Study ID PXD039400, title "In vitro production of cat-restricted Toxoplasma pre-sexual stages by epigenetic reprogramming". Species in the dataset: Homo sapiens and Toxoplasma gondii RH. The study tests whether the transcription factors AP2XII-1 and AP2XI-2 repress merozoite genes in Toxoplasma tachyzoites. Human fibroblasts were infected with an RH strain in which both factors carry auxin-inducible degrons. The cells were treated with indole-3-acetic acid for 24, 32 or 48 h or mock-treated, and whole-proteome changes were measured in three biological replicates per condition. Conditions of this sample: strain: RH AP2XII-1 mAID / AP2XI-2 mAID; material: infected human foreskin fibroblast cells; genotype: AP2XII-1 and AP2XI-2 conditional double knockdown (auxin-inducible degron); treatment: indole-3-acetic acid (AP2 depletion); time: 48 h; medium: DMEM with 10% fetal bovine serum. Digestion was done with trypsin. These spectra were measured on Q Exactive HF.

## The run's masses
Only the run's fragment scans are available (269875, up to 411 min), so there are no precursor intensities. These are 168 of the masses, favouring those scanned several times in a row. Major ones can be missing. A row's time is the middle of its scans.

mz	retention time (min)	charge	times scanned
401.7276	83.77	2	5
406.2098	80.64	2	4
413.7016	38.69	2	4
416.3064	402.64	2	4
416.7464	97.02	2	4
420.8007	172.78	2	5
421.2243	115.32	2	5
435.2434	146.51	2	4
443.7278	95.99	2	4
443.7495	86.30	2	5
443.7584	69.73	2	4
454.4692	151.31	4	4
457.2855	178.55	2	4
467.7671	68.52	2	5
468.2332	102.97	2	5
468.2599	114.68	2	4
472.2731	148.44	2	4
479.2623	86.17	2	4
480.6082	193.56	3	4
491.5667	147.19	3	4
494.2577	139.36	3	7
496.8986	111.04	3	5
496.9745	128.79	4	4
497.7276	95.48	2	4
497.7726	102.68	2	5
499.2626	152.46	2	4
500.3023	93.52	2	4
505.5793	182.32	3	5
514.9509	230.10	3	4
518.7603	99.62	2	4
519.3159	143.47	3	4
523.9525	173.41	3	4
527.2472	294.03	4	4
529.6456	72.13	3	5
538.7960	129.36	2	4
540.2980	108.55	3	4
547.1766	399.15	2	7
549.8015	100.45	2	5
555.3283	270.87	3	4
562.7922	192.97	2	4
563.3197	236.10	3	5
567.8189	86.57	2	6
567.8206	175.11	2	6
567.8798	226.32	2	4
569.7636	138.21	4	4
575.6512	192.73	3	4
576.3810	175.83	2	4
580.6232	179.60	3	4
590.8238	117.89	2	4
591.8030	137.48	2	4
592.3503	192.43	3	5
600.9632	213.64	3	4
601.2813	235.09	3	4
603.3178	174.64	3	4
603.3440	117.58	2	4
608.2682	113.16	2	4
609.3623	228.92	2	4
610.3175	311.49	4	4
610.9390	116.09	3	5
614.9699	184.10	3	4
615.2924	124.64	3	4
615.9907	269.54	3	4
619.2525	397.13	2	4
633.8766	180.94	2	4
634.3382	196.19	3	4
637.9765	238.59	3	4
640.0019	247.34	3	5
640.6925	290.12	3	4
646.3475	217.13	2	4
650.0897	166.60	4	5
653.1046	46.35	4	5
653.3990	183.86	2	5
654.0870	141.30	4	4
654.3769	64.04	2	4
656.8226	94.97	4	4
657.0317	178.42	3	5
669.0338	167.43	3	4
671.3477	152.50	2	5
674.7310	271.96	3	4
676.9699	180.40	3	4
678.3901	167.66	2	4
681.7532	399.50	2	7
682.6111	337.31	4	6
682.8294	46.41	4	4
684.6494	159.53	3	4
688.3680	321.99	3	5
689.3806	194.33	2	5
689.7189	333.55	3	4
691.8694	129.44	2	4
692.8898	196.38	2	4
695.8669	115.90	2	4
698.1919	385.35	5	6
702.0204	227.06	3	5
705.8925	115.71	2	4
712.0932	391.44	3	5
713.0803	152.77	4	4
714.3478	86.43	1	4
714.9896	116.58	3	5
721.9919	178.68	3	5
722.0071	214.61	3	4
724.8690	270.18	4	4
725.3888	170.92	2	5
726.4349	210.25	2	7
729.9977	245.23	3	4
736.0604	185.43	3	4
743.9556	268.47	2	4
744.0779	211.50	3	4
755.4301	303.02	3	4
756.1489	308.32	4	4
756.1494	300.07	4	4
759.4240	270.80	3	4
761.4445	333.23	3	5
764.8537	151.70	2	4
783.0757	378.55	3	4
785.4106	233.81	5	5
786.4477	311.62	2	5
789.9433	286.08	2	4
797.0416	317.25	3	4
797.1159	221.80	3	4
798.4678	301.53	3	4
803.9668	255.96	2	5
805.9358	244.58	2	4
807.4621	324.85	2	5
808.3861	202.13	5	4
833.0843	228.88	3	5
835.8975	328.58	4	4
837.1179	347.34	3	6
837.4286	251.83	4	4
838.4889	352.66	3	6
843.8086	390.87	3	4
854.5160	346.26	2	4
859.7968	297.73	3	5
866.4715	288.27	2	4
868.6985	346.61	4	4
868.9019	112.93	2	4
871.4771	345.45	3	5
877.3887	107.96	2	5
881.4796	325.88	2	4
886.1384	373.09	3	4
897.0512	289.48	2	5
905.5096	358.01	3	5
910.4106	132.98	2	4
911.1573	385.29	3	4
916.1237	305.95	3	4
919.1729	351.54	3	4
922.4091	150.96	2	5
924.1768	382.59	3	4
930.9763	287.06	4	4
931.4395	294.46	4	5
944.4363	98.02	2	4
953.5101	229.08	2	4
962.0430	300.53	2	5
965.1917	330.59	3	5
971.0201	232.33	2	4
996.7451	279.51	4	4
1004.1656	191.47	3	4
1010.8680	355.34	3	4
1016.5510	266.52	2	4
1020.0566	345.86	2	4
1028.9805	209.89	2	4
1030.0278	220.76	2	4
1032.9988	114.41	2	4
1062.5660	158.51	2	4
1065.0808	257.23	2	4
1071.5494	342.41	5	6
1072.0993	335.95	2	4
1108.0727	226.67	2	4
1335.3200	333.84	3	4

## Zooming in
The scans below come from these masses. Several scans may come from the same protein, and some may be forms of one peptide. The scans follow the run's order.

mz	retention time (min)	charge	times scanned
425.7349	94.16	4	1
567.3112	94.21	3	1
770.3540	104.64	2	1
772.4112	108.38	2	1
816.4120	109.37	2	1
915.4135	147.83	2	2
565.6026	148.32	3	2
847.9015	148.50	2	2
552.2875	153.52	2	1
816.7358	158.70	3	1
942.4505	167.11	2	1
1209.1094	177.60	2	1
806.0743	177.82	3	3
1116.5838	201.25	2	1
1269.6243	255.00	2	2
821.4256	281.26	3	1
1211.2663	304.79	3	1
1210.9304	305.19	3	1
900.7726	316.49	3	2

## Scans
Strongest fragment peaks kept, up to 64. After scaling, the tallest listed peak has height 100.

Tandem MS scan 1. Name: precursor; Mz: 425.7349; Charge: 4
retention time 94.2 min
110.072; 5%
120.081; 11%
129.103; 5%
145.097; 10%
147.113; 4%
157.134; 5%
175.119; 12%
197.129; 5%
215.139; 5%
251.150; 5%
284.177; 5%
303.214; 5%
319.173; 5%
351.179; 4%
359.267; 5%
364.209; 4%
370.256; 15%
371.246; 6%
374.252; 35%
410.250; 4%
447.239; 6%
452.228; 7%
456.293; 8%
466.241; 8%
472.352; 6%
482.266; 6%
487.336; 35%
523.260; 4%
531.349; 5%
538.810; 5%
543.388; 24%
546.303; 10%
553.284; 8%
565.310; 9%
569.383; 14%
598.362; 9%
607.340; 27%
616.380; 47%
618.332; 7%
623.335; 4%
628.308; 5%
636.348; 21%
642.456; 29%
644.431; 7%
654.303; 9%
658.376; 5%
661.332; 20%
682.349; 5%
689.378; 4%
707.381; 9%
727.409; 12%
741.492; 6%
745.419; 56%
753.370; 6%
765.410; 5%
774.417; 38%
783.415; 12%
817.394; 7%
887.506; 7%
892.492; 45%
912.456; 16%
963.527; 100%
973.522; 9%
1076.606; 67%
Suggested sequence: TATNVHLAFEEIAKR, probability 99%
Identified fragments:
ion	m/z
y1	175.119
y2	303.214
y3	374.252
y4	487.336
y5	616.380
y6	745.419
y7	892.492
y8	963.527
y8^2+	482.266
y9	1076.606
y9^2+	538.810
y10^2+	607.340
y6-H2O	727.409
y6-H2O^2+	364.209
a2	145.097
int HL	251.150
int NVH	351.179
int TNVH	452.228
imm. H	110.072
imm. F	120.081

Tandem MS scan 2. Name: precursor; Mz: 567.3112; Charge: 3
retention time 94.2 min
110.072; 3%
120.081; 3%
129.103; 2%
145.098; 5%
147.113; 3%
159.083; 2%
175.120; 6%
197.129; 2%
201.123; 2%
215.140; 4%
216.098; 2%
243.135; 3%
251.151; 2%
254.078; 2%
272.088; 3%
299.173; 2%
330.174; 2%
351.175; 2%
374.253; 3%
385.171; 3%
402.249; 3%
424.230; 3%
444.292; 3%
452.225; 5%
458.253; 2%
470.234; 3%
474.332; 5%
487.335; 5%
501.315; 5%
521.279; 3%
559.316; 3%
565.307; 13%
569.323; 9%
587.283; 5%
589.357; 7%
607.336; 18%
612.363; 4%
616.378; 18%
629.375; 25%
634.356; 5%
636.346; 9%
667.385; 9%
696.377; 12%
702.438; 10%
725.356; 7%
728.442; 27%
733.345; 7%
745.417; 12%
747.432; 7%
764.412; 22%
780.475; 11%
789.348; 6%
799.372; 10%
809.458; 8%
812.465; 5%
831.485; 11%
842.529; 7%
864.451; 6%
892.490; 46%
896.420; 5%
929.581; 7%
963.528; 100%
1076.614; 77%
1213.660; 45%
Same neutral mass as scan 1, at another charge and at about the same time. The peaks in common include that scan's y3, y4, y5, y6, y7, y8, y9 and y10^2+.
Suggested sequence: TATNVHLAFEEIAKR, probability 99%
Identified fragments:
ion	m/z
y1	175.120
y3	374.253
y4	487.335
y5	616.378
y6	745.417
y7	892.490
y8	963.528
y9	1076.614
y10	1213.660
y10^2+	607.336
y13^2+	764.412
a2	145.098
int EI-CO	215.140
int TN	216.098
int EI	243.135
int HL	251.151
int NVH	351.175
int TNVH	452.225
imm. H	110.072
imm. F	120.081

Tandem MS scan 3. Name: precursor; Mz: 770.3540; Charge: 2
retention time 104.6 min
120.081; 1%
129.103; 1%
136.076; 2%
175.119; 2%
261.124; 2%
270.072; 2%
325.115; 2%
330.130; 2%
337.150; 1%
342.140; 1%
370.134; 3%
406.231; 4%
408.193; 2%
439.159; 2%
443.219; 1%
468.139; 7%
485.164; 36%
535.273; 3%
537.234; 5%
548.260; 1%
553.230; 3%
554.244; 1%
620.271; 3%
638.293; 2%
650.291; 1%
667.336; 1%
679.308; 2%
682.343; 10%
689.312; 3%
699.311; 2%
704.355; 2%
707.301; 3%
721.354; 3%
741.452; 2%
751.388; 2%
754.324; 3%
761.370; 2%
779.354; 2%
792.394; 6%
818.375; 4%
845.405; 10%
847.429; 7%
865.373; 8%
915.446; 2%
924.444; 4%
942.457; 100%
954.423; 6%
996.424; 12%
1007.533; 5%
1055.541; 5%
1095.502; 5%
Suggested sequence: (-17.03)-QSGNDIPYFETSAK, probability 99%
Identified fragments:
ion	m/z
y4	406.231
y5	535.273
y6	682.343
y7	845.405
y8	942.457
y9	1055.541
b4	370.134
b5	485.164
y1-H2O	129.103
y8-H2O	924.444
b5-NH3	468.139
a4	342.140
int PY	261.124
int PYF	408.193
int PYFE	537.234
imm. F	120.081
imm. Y	136.076

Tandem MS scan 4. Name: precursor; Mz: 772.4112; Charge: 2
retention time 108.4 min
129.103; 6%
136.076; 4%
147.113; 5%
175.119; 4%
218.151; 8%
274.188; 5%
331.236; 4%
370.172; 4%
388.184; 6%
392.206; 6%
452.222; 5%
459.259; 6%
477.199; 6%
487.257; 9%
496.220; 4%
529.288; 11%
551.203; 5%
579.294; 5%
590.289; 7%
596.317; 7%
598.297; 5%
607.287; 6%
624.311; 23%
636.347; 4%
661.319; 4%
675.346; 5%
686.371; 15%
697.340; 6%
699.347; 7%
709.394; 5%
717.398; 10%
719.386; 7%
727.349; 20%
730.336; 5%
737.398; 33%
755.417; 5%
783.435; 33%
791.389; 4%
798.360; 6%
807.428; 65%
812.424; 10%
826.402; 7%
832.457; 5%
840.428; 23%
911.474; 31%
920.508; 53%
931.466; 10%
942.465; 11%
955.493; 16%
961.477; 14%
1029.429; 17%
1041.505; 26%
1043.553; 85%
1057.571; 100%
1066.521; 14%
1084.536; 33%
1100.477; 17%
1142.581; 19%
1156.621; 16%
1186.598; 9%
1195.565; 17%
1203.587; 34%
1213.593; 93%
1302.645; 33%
Relative to scan 1, this peptide measures about 156.10 Da lighter. Moved by the same mass: scan 1's y2 to 147.113 (y1 here), y3 to 218.151 (y2 here), y4 to 331.236 (y3 here), y8 to 807.428 (y7 here), y9 to 920.508 (y8 here).
Suggested sequence: TATNVHLAFEEIAK, probability 99%
Identified fragments:
ion	m/z
y1	147.113
y2	218.151
y3	331.236
y7	807.428
y8	920.508
y9	1057.571
y9^2+	529.288
y10	1156.621
y12^2+	686.371
b4	388.184
b5	487.257
b6	624.311
b7	737.398
b9	955.493
b10	1084.536
b11	1213.593
b11^2+	607.287
b13^2+	699.347
y1-H2O	129.103
b4-H2O	370.172
b7-H2O	719.386
b10-H2O	1066.521
b11-H2O	1195.565
b11-H2O^2+	598.297
a5	459.259
a6	596.317
int AFEE	477.199

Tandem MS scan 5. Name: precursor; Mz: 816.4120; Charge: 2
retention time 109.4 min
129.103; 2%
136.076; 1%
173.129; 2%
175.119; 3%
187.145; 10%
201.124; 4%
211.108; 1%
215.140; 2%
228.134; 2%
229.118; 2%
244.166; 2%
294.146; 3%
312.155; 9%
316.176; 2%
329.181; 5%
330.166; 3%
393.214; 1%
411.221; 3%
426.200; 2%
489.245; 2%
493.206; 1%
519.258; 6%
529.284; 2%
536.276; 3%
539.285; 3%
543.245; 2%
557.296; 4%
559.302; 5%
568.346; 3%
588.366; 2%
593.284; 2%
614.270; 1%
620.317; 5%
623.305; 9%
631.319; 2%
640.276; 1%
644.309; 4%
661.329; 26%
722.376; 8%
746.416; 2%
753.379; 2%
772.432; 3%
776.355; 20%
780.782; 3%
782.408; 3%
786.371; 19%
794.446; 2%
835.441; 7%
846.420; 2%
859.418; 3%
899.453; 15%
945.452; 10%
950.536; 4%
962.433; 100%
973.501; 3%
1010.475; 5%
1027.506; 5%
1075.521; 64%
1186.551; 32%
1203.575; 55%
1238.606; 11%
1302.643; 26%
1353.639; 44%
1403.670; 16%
Suggested sequence: EVTVQIWDTAGQER, probability 90%
Identified fragments:
ion	m/z
y1	175.119
y4	489.245
y6	661.329
y7	776.355
y8	962.433
y9	1075.521
y10	1203.575
y11	1302.643
b2	229.118
b3	330.166
b5	557.296
y6-NH3	644.309
y10-NH3	1186.551
y10-H2O^2+	593.284
b2-H2O	211.108
b3-H2O	312.155
b4-H2O	411.221
b5-H2O	539.285
a2	201.124
int VQ	228.134
int TVQ	329.181

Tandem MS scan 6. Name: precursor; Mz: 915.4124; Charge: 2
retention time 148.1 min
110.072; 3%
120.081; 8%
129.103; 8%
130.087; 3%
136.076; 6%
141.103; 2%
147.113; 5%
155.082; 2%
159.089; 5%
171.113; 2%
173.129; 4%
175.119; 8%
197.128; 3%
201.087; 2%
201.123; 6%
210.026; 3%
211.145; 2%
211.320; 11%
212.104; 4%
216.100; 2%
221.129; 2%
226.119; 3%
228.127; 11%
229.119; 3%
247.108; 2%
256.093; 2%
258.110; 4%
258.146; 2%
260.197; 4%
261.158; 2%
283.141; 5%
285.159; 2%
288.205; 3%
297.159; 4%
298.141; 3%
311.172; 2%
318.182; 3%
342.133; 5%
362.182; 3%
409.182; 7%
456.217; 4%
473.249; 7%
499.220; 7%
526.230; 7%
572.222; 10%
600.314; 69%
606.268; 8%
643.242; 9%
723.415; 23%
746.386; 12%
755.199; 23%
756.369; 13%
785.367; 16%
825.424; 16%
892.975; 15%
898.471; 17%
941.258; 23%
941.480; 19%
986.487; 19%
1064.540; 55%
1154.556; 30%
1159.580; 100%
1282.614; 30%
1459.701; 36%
Suggested sequence: unassigned

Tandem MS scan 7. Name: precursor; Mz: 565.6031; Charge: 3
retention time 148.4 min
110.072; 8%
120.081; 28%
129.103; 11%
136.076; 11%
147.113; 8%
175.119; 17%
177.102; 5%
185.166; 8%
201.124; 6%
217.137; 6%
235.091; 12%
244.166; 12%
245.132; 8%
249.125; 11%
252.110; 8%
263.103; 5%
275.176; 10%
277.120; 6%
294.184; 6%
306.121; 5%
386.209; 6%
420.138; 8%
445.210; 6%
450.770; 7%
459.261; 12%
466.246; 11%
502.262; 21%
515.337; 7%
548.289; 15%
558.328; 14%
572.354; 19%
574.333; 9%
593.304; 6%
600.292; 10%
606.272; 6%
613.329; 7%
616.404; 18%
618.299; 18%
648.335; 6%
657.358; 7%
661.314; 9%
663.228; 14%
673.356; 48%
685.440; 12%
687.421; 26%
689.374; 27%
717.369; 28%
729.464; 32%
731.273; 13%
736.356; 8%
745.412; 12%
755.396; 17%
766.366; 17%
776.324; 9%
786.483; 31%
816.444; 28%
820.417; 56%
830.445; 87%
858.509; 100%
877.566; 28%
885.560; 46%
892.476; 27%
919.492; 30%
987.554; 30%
Suggested sequence: GADC(+57.02)C(+57.02)VLVFDVTNPK, probability 99%
Identified fragments:
ion	m/z
y1	147.113
y2	244.166
y4	459.261
y5	558.328
y6	673.356
y7	820.417
y8	919.492
b6	663.228
b7	776.324
y1-H2O	129.103
imm. F	120.081

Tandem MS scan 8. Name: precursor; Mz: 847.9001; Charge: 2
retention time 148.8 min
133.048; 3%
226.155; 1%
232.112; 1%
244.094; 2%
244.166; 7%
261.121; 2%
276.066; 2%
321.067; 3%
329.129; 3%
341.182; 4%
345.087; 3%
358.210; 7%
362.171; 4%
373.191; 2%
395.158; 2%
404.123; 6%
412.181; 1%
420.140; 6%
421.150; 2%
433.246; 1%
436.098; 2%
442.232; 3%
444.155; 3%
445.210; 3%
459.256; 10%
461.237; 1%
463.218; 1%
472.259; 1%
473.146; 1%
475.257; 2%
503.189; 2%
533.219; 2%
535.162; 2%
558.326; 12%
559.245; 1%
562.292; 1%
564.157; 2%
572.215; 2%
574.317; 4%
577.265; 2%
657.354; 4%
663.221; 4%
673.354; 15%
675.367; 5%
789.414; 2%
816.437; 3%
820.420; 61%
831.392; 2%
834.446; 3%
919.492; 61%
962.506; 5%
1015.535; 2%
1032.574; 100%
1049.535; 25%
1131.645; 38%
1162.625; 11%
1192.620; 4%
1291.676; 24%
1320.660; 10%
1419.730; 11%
The same neutral mass as scan 7, at another charge and at about the same time. The peaks in common include that scan's b6, y2, y4, y5, y6, y7 and y8.
Suggested sequence: GADC(+57.02)C(+57.02)VLVFDVTNPK, probability 99%
Identified fragments:
ion	m/z
y2	244.166
y3	358.210
y4	459.256
y5	558.326
y6	673.354
y7	820.420
y8	919.492
y9	1032.574
y10	1131.645
y11	1291.676
b3	244.094
b4	404.123
b5	564.157
b6	663.221
y2-H2O	226.155
y3-NH3	341.182
y4-NH3	442.232
int DC(+57.02)	276.066
int C(+57.02)C(+57.02)	321.067
int VFD	362.171
int C(+57.02)VL	373.191
int C(+57.02)C(+57.02)V	420.140
int DC(+57.02)C(+57.02)	436.098
int FDVT	463.218
int C(+57.02)VLV	472.259
int LVFD	475.257
int C(+57.02)C(+57.02)VL	533.219
int DC(+57.02)C(+57.02)V	535.162

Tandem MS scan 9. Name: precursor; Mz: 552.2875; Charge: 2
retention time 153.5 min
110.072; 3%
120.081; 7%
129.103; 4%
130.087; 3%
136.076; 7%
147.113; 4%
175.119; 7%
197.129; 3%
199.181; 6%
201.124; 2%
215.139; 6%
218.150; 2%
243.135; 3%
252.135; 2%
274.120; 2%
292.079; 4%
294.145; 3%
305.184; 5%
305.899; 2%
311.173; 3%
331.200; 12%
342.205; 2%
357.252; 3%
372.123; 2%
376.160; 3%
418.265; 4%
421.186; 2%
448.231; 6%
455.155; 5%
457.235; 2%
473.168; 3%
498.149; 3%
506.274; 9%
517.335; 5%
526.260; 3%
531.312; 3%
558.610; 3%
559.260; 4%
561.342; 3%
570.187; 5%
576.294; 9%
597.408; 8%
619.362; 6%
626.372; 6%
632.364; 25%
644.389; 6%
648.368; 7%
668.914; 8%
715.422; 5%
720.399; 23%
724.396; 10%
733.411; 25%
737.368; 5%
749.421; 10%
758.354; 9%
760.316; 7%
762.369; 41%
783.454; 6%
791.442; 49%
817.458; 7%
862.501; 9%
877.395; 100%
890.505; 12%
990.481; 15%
Suggested sequence: LLDWQSWR, probability 99%
Identified fragments:
ion	m/z
y1	175.119
y3	448.231
y4	576.294
y5	762.369
y6	877.395
y7	990.481
b3	342.205
y4-NH3	559.260
a2	199.181
Apparently also in the isolation window: ELLTSFGPLK, 2+, precursor 552.82. Ions: y1 147.113, b2 243.135, y3 357.252, y5 561.342, y6 648.368, y7 749.421, y8 862.501

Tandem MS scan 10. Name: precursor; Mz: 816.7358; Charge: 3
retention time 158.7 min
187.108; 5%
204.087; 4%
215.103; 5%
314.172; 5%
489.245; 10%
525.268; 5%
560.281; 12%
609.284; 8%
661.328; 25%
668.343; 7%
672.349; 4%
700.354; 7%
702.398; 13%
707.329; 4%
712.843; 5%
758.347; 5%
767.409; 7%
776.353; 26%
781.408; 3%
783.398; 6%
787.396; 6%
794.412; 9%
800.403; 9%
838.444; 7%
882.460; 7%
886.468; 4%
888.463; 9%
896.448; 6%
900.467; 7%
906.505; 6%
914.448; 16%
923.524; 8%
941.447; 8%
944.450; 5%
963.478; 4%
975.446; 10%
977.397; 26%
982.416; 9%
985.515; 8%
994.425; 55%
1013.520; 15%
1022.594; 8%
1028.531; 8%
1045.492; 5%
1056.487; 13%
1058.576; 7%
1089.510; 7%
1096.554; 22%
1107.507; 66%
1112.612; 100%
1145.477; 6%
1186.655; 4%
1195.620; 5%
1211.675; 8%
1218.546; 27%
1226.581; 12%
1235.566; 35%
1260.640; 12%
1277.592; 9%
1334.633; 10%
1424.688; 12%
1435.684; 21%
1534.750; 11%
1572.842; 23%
Relative to scan 5, this peptide measures about 816.38 Da heavier. Shared peaks include scan 5's y4, y6 and y7.
Suggested sequence: DVVIDDKEVTVQIW(+31.99)DTAGQER, probability 90%
Identified fragments:
ion	m/z
y4	489.245
y5	560.281
y6	661.328
y7	776.353
y8	994.425
y9	1107.507
y10	1235.566
y11	1334.633
y12	1435.684
y13	1534.750
y15^2+	896.448
b2	215.103
b3	314.172
b8	914.448
b9	1013.520
y7-H2O	758.347
y8-NH3	977.397
y9-H2O	1089.510
y10-NH3	1218.546
y10-H2O^2+	609.284
b10-H2O	1096.554
b11-H2O	1195.620
a2	187.108

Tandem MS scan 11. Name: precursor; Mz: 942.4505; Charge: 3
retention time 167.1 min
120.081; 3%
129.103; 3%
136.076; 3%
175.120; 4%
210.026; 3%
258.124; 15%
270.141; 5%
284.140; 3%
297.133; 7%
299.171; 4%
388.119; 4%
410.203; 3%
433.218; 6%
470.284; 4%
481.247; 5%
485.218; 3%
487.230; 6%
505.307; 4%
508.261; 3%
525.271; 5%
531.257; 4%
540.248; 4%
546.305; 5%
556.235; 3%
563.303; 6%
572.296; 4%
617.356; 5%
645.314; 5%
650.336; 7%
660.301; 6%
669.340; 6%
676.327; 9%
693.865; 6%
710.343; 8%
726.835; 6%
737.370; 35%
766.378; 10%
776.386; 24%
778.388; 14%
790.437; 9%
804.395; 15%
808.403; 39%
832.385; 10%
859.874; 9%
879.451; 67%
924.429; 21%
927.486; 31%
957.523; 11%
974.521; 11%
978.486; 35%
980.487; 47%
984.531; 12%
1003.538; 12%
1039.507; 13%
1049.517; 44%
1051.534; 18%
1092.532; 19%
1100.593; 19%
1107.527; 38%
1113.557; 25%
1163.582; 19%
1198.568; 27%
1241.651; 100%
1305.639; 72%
Suggested sequence: no confident match

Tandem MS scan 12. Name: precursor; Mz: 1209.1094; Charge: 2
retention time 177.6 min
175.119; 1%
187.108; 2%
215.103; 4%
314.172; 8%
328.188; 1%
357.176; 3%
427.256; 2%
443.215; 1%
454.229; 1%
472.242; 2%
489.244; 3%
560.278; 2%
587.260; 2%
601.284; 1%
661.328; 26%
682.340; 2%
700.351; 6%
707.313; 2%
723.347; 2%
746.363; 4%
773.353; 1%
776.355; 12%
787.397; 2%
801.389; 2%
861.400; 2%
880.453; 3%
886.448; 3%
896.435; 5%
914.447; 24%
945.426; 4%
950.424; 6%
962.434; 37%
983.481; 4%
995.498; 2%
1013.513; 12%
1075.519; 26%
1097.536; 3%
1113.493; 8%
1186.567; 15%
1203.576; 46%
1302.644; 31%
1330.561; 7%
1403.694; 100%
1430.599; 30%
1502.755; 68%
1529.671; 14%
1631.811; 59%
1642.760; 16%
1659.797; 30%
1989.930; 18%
Suggested sequence: DVVIDDKEVTVQIWDTAGQER via the M+1 peak, probability 99%
Identified fragments:
ion	m/z
y1	175.119
y4	489.244
y5	560.278
y6	661.328
y7	776.355
y8	962.434
y9	1075.519
y10	1203.576
y11	1302.644
y12	1403.694
y13	1502.755
y14	1631.811
y15^2+	880.453
b2	215.103
b3	314.172
b4	427.256
b8	914.447
b9	1013.513
b8-H2O	896.435
b10-NH3	1097.536
a2	187.108
a8	886.448
int VID	328.188
int VIDD	443.215
int IDDK	472.242

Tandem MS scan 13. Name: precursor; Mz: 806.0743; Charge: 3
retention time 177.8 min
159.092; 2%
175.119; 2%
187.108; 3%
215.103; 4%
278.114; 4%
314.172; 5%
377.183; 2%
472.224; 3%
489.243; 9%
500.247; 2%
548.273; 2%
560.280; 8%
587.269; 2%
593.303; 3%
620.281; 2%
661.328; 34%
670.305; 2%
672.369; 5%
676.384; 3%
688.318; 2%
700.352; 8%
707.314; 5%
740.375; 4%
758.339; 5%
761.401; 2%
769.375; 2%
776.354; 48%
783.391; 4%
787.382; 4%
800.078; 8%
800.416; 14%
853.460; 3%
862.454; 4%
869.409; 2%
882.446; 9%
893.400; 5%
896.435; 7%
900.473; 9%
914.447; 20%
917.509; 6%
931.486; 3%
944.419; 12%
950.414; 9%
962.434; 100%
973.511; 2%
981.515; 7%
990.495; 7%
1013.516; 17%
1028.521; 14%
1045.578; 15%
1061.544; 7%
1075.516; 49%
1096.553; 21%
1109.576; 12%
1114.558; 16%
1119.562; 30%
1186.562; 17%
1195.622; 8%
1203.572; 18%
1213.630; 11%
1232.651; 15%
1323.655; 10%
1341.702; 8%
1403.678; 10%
Compared with scan 10, the neutral mass is about 31.98 Da lighter. Shared peaks include that scan's b2, b3, b8, b9, y4, y5, y6 and y7. Shifted by that mass: scan 10's y8 to 962.434, y9 to 1075.516, y10 to 1203.572.
Suggested sequence: DVVIDDKEVTVQIWDTAGQER, probability 99%
Identified fragments:
ion	m/z
y1	175.119
y4	489.243
y5	560.280
y6	661.328
y7	776.354
y8	962.434
y9	1075.516
y10	1203.572
b2	215.103
b3	314.172
b8	914.447
b9	1013.516
b10	1114.558
b11	1213.630
b12	1341.702
y7-H2O	758.339
y8-H2O	944.419
y10-NH3	1186.562
b8-H2O	896.435
b10-H2O	1096.553
b11-H2O	1195.622
a2	187.108
imm. W	159.092

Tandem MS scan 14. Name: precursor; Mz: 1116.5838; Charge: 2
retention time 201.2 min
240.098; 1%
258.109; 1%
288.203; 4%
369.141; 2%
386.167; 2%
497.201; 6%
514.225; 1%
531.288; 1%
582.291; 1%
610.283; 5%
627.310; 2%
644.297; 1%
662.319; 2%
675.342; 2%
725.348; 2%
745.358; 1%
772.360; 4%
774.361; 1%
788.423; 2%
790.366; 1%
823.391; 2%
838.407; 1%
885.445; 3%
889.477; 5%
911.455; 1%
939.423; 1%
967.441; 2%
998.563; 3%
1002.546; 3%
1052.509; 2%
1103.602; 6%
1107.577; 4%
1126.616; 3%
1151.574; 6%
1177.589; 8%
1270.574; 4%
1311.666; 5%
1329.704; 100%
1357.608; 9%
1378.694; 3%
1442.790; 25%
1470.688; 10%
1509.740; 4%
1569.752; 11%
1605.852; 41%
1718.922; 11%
Suggested sequence: QQEQIYLPETLTLSNADIR, probability 99%
Identified fragments:
ion	m/z
y2	288.203
y6	675.342
y7	788.423
y8	889.477
y9	1002.546
y10	1103.602
y12	1329.704
y13	1442.790
y14	1605.852
y15	1718.922
b3	386.167
b4	514.225
b5	627.310
b6	790.366
b2-NH3	240.098
b3-NH3	369.141
b4-NH3	497.201
b5-NH3	610.283
b6-H2O	772.360
b7-H2O	885.445
precursor-H2O^2+	1107.577
int QE	258.109

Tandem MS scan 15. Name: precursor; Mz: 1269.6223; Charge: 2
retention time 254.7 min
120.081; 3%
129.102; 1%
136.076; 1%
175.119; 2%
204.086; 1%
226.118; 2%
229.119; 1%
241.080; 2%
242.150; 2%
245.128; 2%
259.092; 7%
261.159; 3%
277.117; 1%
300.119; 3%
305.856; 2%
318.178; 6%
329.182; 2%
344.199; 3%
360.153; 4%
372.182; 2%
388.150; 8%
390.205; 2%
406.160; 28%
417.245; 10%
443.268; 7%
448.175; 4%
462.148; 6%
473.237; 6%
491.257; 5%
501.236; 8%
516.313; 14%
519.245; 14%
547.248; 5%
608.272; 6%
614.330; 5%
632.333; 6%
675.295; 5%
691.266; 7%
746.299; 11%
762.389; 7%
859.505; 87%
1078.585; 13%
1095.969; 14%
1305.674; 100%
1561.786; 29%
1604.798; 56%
Suggested sequence: EEFLIQSSPSDPDSFPFVVVGNK, probability 99%
Identified fragments:
ion	m/z
y2	261.159
y3	318.178
y4	417.245
y5	516.313
y8	859.505
y12	1305.674
y15	1604.798
b2	259.092
b3	406.160
b4	519.245
b5	632.333
y1-H2O	129.102
b2-H2O	241.080
b3-H2O	388.150
b4-H2O	501.236
int IQ	242.150
int FP	245.128
int EF	277.117
int PSD	300.119
int IQS	329.182
int PFV	344.199
int EFL	390.205
int PFVV	443.268
imm. F	120.081

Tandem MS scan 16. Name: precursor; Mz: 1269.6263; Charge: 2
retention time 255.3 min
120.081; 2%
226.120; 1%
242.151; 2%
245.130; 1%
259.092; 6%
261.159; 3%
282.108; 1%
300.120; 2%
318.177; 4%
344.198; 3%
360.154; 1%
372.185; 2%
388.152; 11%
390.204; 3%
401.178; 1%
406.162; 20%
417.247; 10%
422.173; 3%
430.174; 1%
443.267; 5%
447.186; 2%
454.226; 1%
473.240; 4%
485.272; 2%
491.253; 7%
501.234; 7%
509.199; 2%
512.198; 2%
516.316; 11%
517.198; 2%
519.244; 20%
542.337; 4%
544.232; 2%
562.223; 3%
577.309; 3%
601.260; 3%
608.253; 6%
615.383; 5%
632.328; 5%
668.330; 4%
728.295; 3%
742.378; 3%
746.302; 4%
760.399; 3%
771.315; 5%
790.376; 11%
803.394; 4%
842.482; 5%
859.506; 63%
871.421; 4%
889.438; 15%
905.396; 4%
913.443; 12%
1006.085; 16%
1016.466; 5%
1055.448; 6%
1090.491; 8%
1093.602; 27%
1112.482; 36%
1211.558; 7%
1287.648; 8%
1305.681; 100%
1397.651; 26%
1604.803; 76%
Same precursor as scan 15. Shared peaks include that scan's b5, y2, y3, y4, y5, y8, y12 and y15.
Suggested sequence: EEFLIQSSPSDPDSFPFVVVGNK, probability 99%
Identified fragments:
ion	m/z
y2	261.159
y3	318.177
y4	417.247
y5	516.316
y6	615.383
y8	859.506
y10	1093.602
y12	1305.681
y15	1604.803
b2	259.092
b3	406.162
b4	519.244
b5	632.328
b6	760.399
y8-NH3	842.482
b3-H2O	388.152
b4-H2O	501.234
b6-H2O	742.378
a4	491.253
int IQ	242.151
int FP	245.130
int PSD-H2O	282.108
int PSD	300.120
int PFV	344.198
int EFL	390.204
int PFVV	443.267
int PDSF	447.186
int PSDPD	512.198
int PFVVV	542.337
imm. F	120.081

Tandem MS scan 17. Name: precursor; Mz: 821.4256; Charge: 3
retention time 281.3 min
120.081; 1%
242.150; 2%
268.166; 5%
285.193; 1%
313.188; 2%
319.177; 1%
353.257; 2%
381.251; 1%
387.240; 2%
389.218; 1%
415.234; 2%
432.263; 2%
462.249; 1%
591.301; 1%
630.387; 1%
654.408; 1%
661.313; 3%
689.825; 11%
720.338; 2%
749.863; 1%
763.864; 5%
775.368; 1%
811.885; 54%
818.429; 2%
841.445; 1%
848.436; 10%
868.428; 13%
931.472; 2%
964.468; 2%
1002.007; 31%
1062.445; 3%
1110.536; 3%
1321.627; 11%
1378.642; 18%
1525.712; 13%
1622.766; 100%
Suggested sequence: LAGAFPGILPFGPNFDKEEWTR, probability 99%
Identified fragments:
ion	m/z
y3	462.249
y5	720.338
y6	848.436
y10	1321.627
y10^2+	661.313
y11	1378.642
y11^2+	689.825
y12	1525.712
y13	1622.766
y13^2+	811.885
y14^2+	868.428
y17^2+	1002.007
b3	242.150
b4	313.188
a4	285.193
int PGI	268.166
int PGIL	381.251
int FPGI	415.234
imm. F	120.081

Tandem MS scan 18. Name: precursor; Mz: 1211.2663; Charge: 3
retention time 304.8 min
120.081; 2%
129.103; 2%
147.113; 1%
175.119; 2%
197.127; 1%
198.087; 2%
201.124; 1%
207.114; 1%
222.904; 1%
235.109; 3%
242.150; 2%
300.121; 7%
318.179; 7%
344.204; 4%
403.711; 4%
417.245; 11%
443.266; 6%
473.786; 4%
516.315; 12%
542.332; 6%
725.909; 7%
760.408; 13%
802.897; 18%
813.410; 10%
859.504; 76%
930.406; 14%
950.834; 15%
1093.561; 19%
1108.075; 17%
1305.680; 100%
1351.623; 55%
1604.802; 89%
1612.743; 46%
Suggested sequence: SFESLQSWKEEFLIQSSPSDPDSFPFVVVGNK via the M+1 peak, probability 90%
Identified fragments:
ion	m/z
y1	147.113
y3	318.179
y4	417.245
y5	516.315
y8	859.504
y12	1305.680
y15	1604.802
y15^2+	802.897
b2	235.109
b11	1351.623
y1-H2O	129.103
a2	207.114
int SL	201.124
int LQ	242.150
int PSD	300.121
int PFVV	443.266
int PFVVV	542.332
imm. F	120.081

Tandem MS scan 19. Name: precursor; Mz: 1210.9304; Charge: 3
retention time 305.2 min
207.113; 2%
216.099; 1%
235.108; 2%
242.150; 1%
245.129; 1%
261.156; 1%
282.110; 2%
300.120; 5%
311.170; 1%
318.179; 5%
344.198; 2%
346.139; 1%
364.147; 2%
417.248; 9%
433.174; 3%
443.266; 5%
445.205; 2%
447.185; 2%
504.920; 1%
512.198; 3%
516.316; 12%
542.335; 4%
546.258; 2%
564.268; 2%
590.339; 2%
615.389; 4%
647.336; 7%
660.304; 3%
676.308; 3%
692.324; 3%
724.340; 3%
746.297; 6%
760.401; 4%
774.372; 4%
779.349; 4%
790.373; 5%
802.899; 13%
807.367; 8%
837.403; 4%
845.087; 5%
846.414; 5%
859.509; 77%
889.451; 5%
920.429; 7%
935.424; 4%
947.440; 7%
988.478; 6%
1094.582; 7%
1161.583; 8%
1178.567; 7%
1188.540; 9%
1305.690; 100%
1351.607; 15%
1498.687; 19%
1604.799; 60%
Compared with scan 16, the neutral mass is about 1092.53 Da heavier. Recurring here: scan 16's y2, y3, y4, y5, y6, y8, y12 and y15. Moved by the same mass: scan 16's b2 to 1351.607 (b11 here), b3 to 1498.687 (b12 here).
Suggested sequence: SFESLQSWKEEFLIQSSPSDPDSFPFVVVGNK, probability 99%
Identified fragments:
ion	m/z
y2	261.156
y3	318.179
y4	417.248
y5	516.316
y6	615.389
y8	859.509
y12	1305.690
y15	1604.799
y15^2+	802.899
y16^2+	846.414
b2	235.108
b3	364.147
b5	564.268
b6	692.324
b7	779.349
b11	1351.607
b11^2+	676.308
b12	1498.687
y16-H2O^2+	837.403
b3-H2O	346.139
b4-H2O	433.174
b5-H2O	546.258
b8-H2O	947.440
a2	207.113
int QS	216.099
int LQ	242.150
int FP	245.129
int PSD-H2O	282.110
int PSD	300.120
int PFV	344.198
int PFVV	443.266
int PDSF	447.185
int PSDPD	512.198
int PFVVV	542.335

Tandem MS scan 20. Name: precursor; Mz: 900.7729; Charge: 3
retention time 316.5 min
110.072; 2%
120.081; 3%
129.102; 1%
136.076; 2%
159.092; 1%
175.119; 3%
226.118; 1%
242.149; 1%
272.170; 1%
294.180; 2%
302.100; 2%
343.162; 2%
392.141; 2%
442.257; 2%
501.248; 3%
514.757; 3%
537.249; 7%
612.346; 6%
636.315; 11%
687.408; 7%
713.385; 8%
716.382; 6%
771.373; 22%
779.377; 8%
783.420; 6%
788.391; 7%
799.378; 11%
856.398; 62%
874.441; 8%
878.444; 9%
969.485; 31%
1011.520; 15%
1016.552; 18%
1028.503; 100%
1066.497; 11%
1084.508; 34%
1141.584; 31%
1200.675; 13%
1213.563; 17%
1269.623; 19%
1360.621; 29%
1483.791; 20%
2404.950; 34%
Suggested sequence: RGEVGLTADEIQAFEDLGYVMSGSR, probability 99%
Identified fragments:
ion	m/z
y1	175.119
y5	537.249
y6	636.315
y7	799.378
y8	856.398
y9	969.485
y10	1084.508
y11	1213.563
y12	1360.621
b6	612.346
b10	1028.503
b10^2+	514.757
b11	1141.584
y10-H2O	1066.497
int IQ	242.149
int GEVG	343.162
imm. F	120.081
imm. Y	136.076

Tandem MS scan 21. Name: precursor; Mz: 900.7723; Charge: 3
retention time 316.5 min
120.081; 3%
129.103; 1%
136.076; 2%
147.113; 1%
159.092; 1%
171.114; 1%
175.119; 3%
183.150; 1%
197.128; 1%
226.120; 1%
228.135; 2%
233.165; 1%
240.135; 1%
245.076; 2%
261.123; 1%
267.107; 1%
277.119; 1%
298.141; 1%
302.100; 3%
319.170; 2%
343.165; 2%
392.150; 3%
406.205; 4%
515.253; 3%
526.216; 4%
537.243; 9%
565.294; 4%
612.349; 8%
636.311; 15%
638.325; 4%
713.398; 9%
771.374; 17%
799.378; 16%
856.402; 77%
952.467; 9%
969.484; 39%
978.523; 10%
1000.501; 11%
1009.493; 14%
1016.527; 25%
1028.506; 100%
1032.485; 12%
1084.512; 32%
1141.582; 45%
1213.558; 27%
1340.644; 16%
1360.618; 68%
Same precursor as scan 20 and at about the same time. The peaks in common include that scan's y5, y6, y7, y8, y9, y10, y11 and y12.
Suggested sequence: RGEVGLTADEIQAFEDLGYVMSGSR, probability 99%
Identified fragments:
ion	m/z
y1	175.119
y3	319.170
y4	406.205
y5	537.243
y6	636.311
y7	799.378
y8	856.402
y9	969.484
y10	1084.512
y11	1213.558
y12	1360.618
b6	612.349
b7	713.398
b10	1028.506
b11	1141.582
y9-NH3	952.467
a10	1000.501
int GL	171.114
int DE	245.076
int FE	277.119
imm. F	120.081
imm. Y	136.076

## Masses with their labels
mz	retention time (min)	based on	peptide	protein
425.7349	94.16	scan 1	TATNVHLAFEEIAKR	GTPase RAB7 (B6KHB1)
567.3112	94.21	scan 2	TATNVHLAFEEIAKR	GTPase RAB7 (B6KHB1)
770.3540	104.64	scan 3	(-17.03)-QSGNDIPYFETSAK	GTPase RAB7 (B6KHB1)
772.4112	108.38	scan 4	TATNVHLAFEEIAK	GTPase RAB7 (B6KHB1)
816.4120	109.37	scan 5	EVTVQIWDTAGQER	GTPase RAB7 (B6KHB1)
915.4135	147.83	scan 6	not assigned	-
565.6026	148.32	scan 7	GADC(+57.02)C(+57.02)VLVFDVTNPK	GTPase RAB7 (B6KHB1)
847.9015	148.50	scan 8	GADC(+57.02)C(+57.02)VLVFDVTNPK	GTPase RAB7 (B6KHB1)
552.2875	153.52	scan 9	LLDWQSWR	Nuclear NF-kB activating protein, putative (V4Z0J5)
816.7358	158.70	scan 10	DVVIDDKEVTVQIW(+31.99)DTAGQER	GTPase RAB7 (B6KHB1)
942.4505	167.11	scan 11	not assigned	-
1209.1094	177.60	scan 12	DVVIDDKEVTVQIWDTAGQER via the M+1 peak	GTPase RAB7 (B6KHB1)
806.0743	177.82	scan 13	DVVIDDKEVTVQIWDTAGQER	GTPase RAB7 (B6KHB1)
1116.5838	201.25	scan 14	QQEQIYLPETLTLSNADIR	GTPase RAB7 (B6KHB1)
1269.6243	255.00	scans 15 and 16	EEFLIQSSPSDPDSFPFVVVGNK	GTPase RAB7 (B6KHB1)
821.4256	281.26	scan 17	LAGAFPGILPFGPNFDKEEWTR	Nuclear NF-kB activating protein, putative (V4Z0J5)
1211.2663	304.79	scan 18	SFESLQSWKEEFLIQSSPSDPDSFPFVVVGNK via the M+1 peak	GTPase RAB7 (B6KHB1)
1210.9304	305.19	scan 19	SFESLQSWKEEFLIQSSPSDPDSFPFVVVGNK	GTPase RAB7 (B6KHB1)
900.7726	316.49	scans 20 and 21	RGEVGLTADEIQAFEDLGYVMSGSR	Nuclear NF-kB activating protein, putative (V4Z0J5)

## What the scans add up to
- Scans 1, 2, 3, 4, 5, 7, 8, 10, 12, 13, 14, 15, 16, 18 and 19: 9 peptides of GTPase RAB7 (TGVEG_248880, B6KHB1, Toxoplasma gondii). These scans cover residues 271-291, 302-348, 368-396 and 403-421 of its 432 residues.
- Scans 9, 17, 20 and 21: 3 peptides of Nuclear NF-kB activating protein, putative (BN1205_082120, V4Z0J5, Toxoplasma gondii). These scans cover residues 502-531 and 962-986 of its 1053 residues.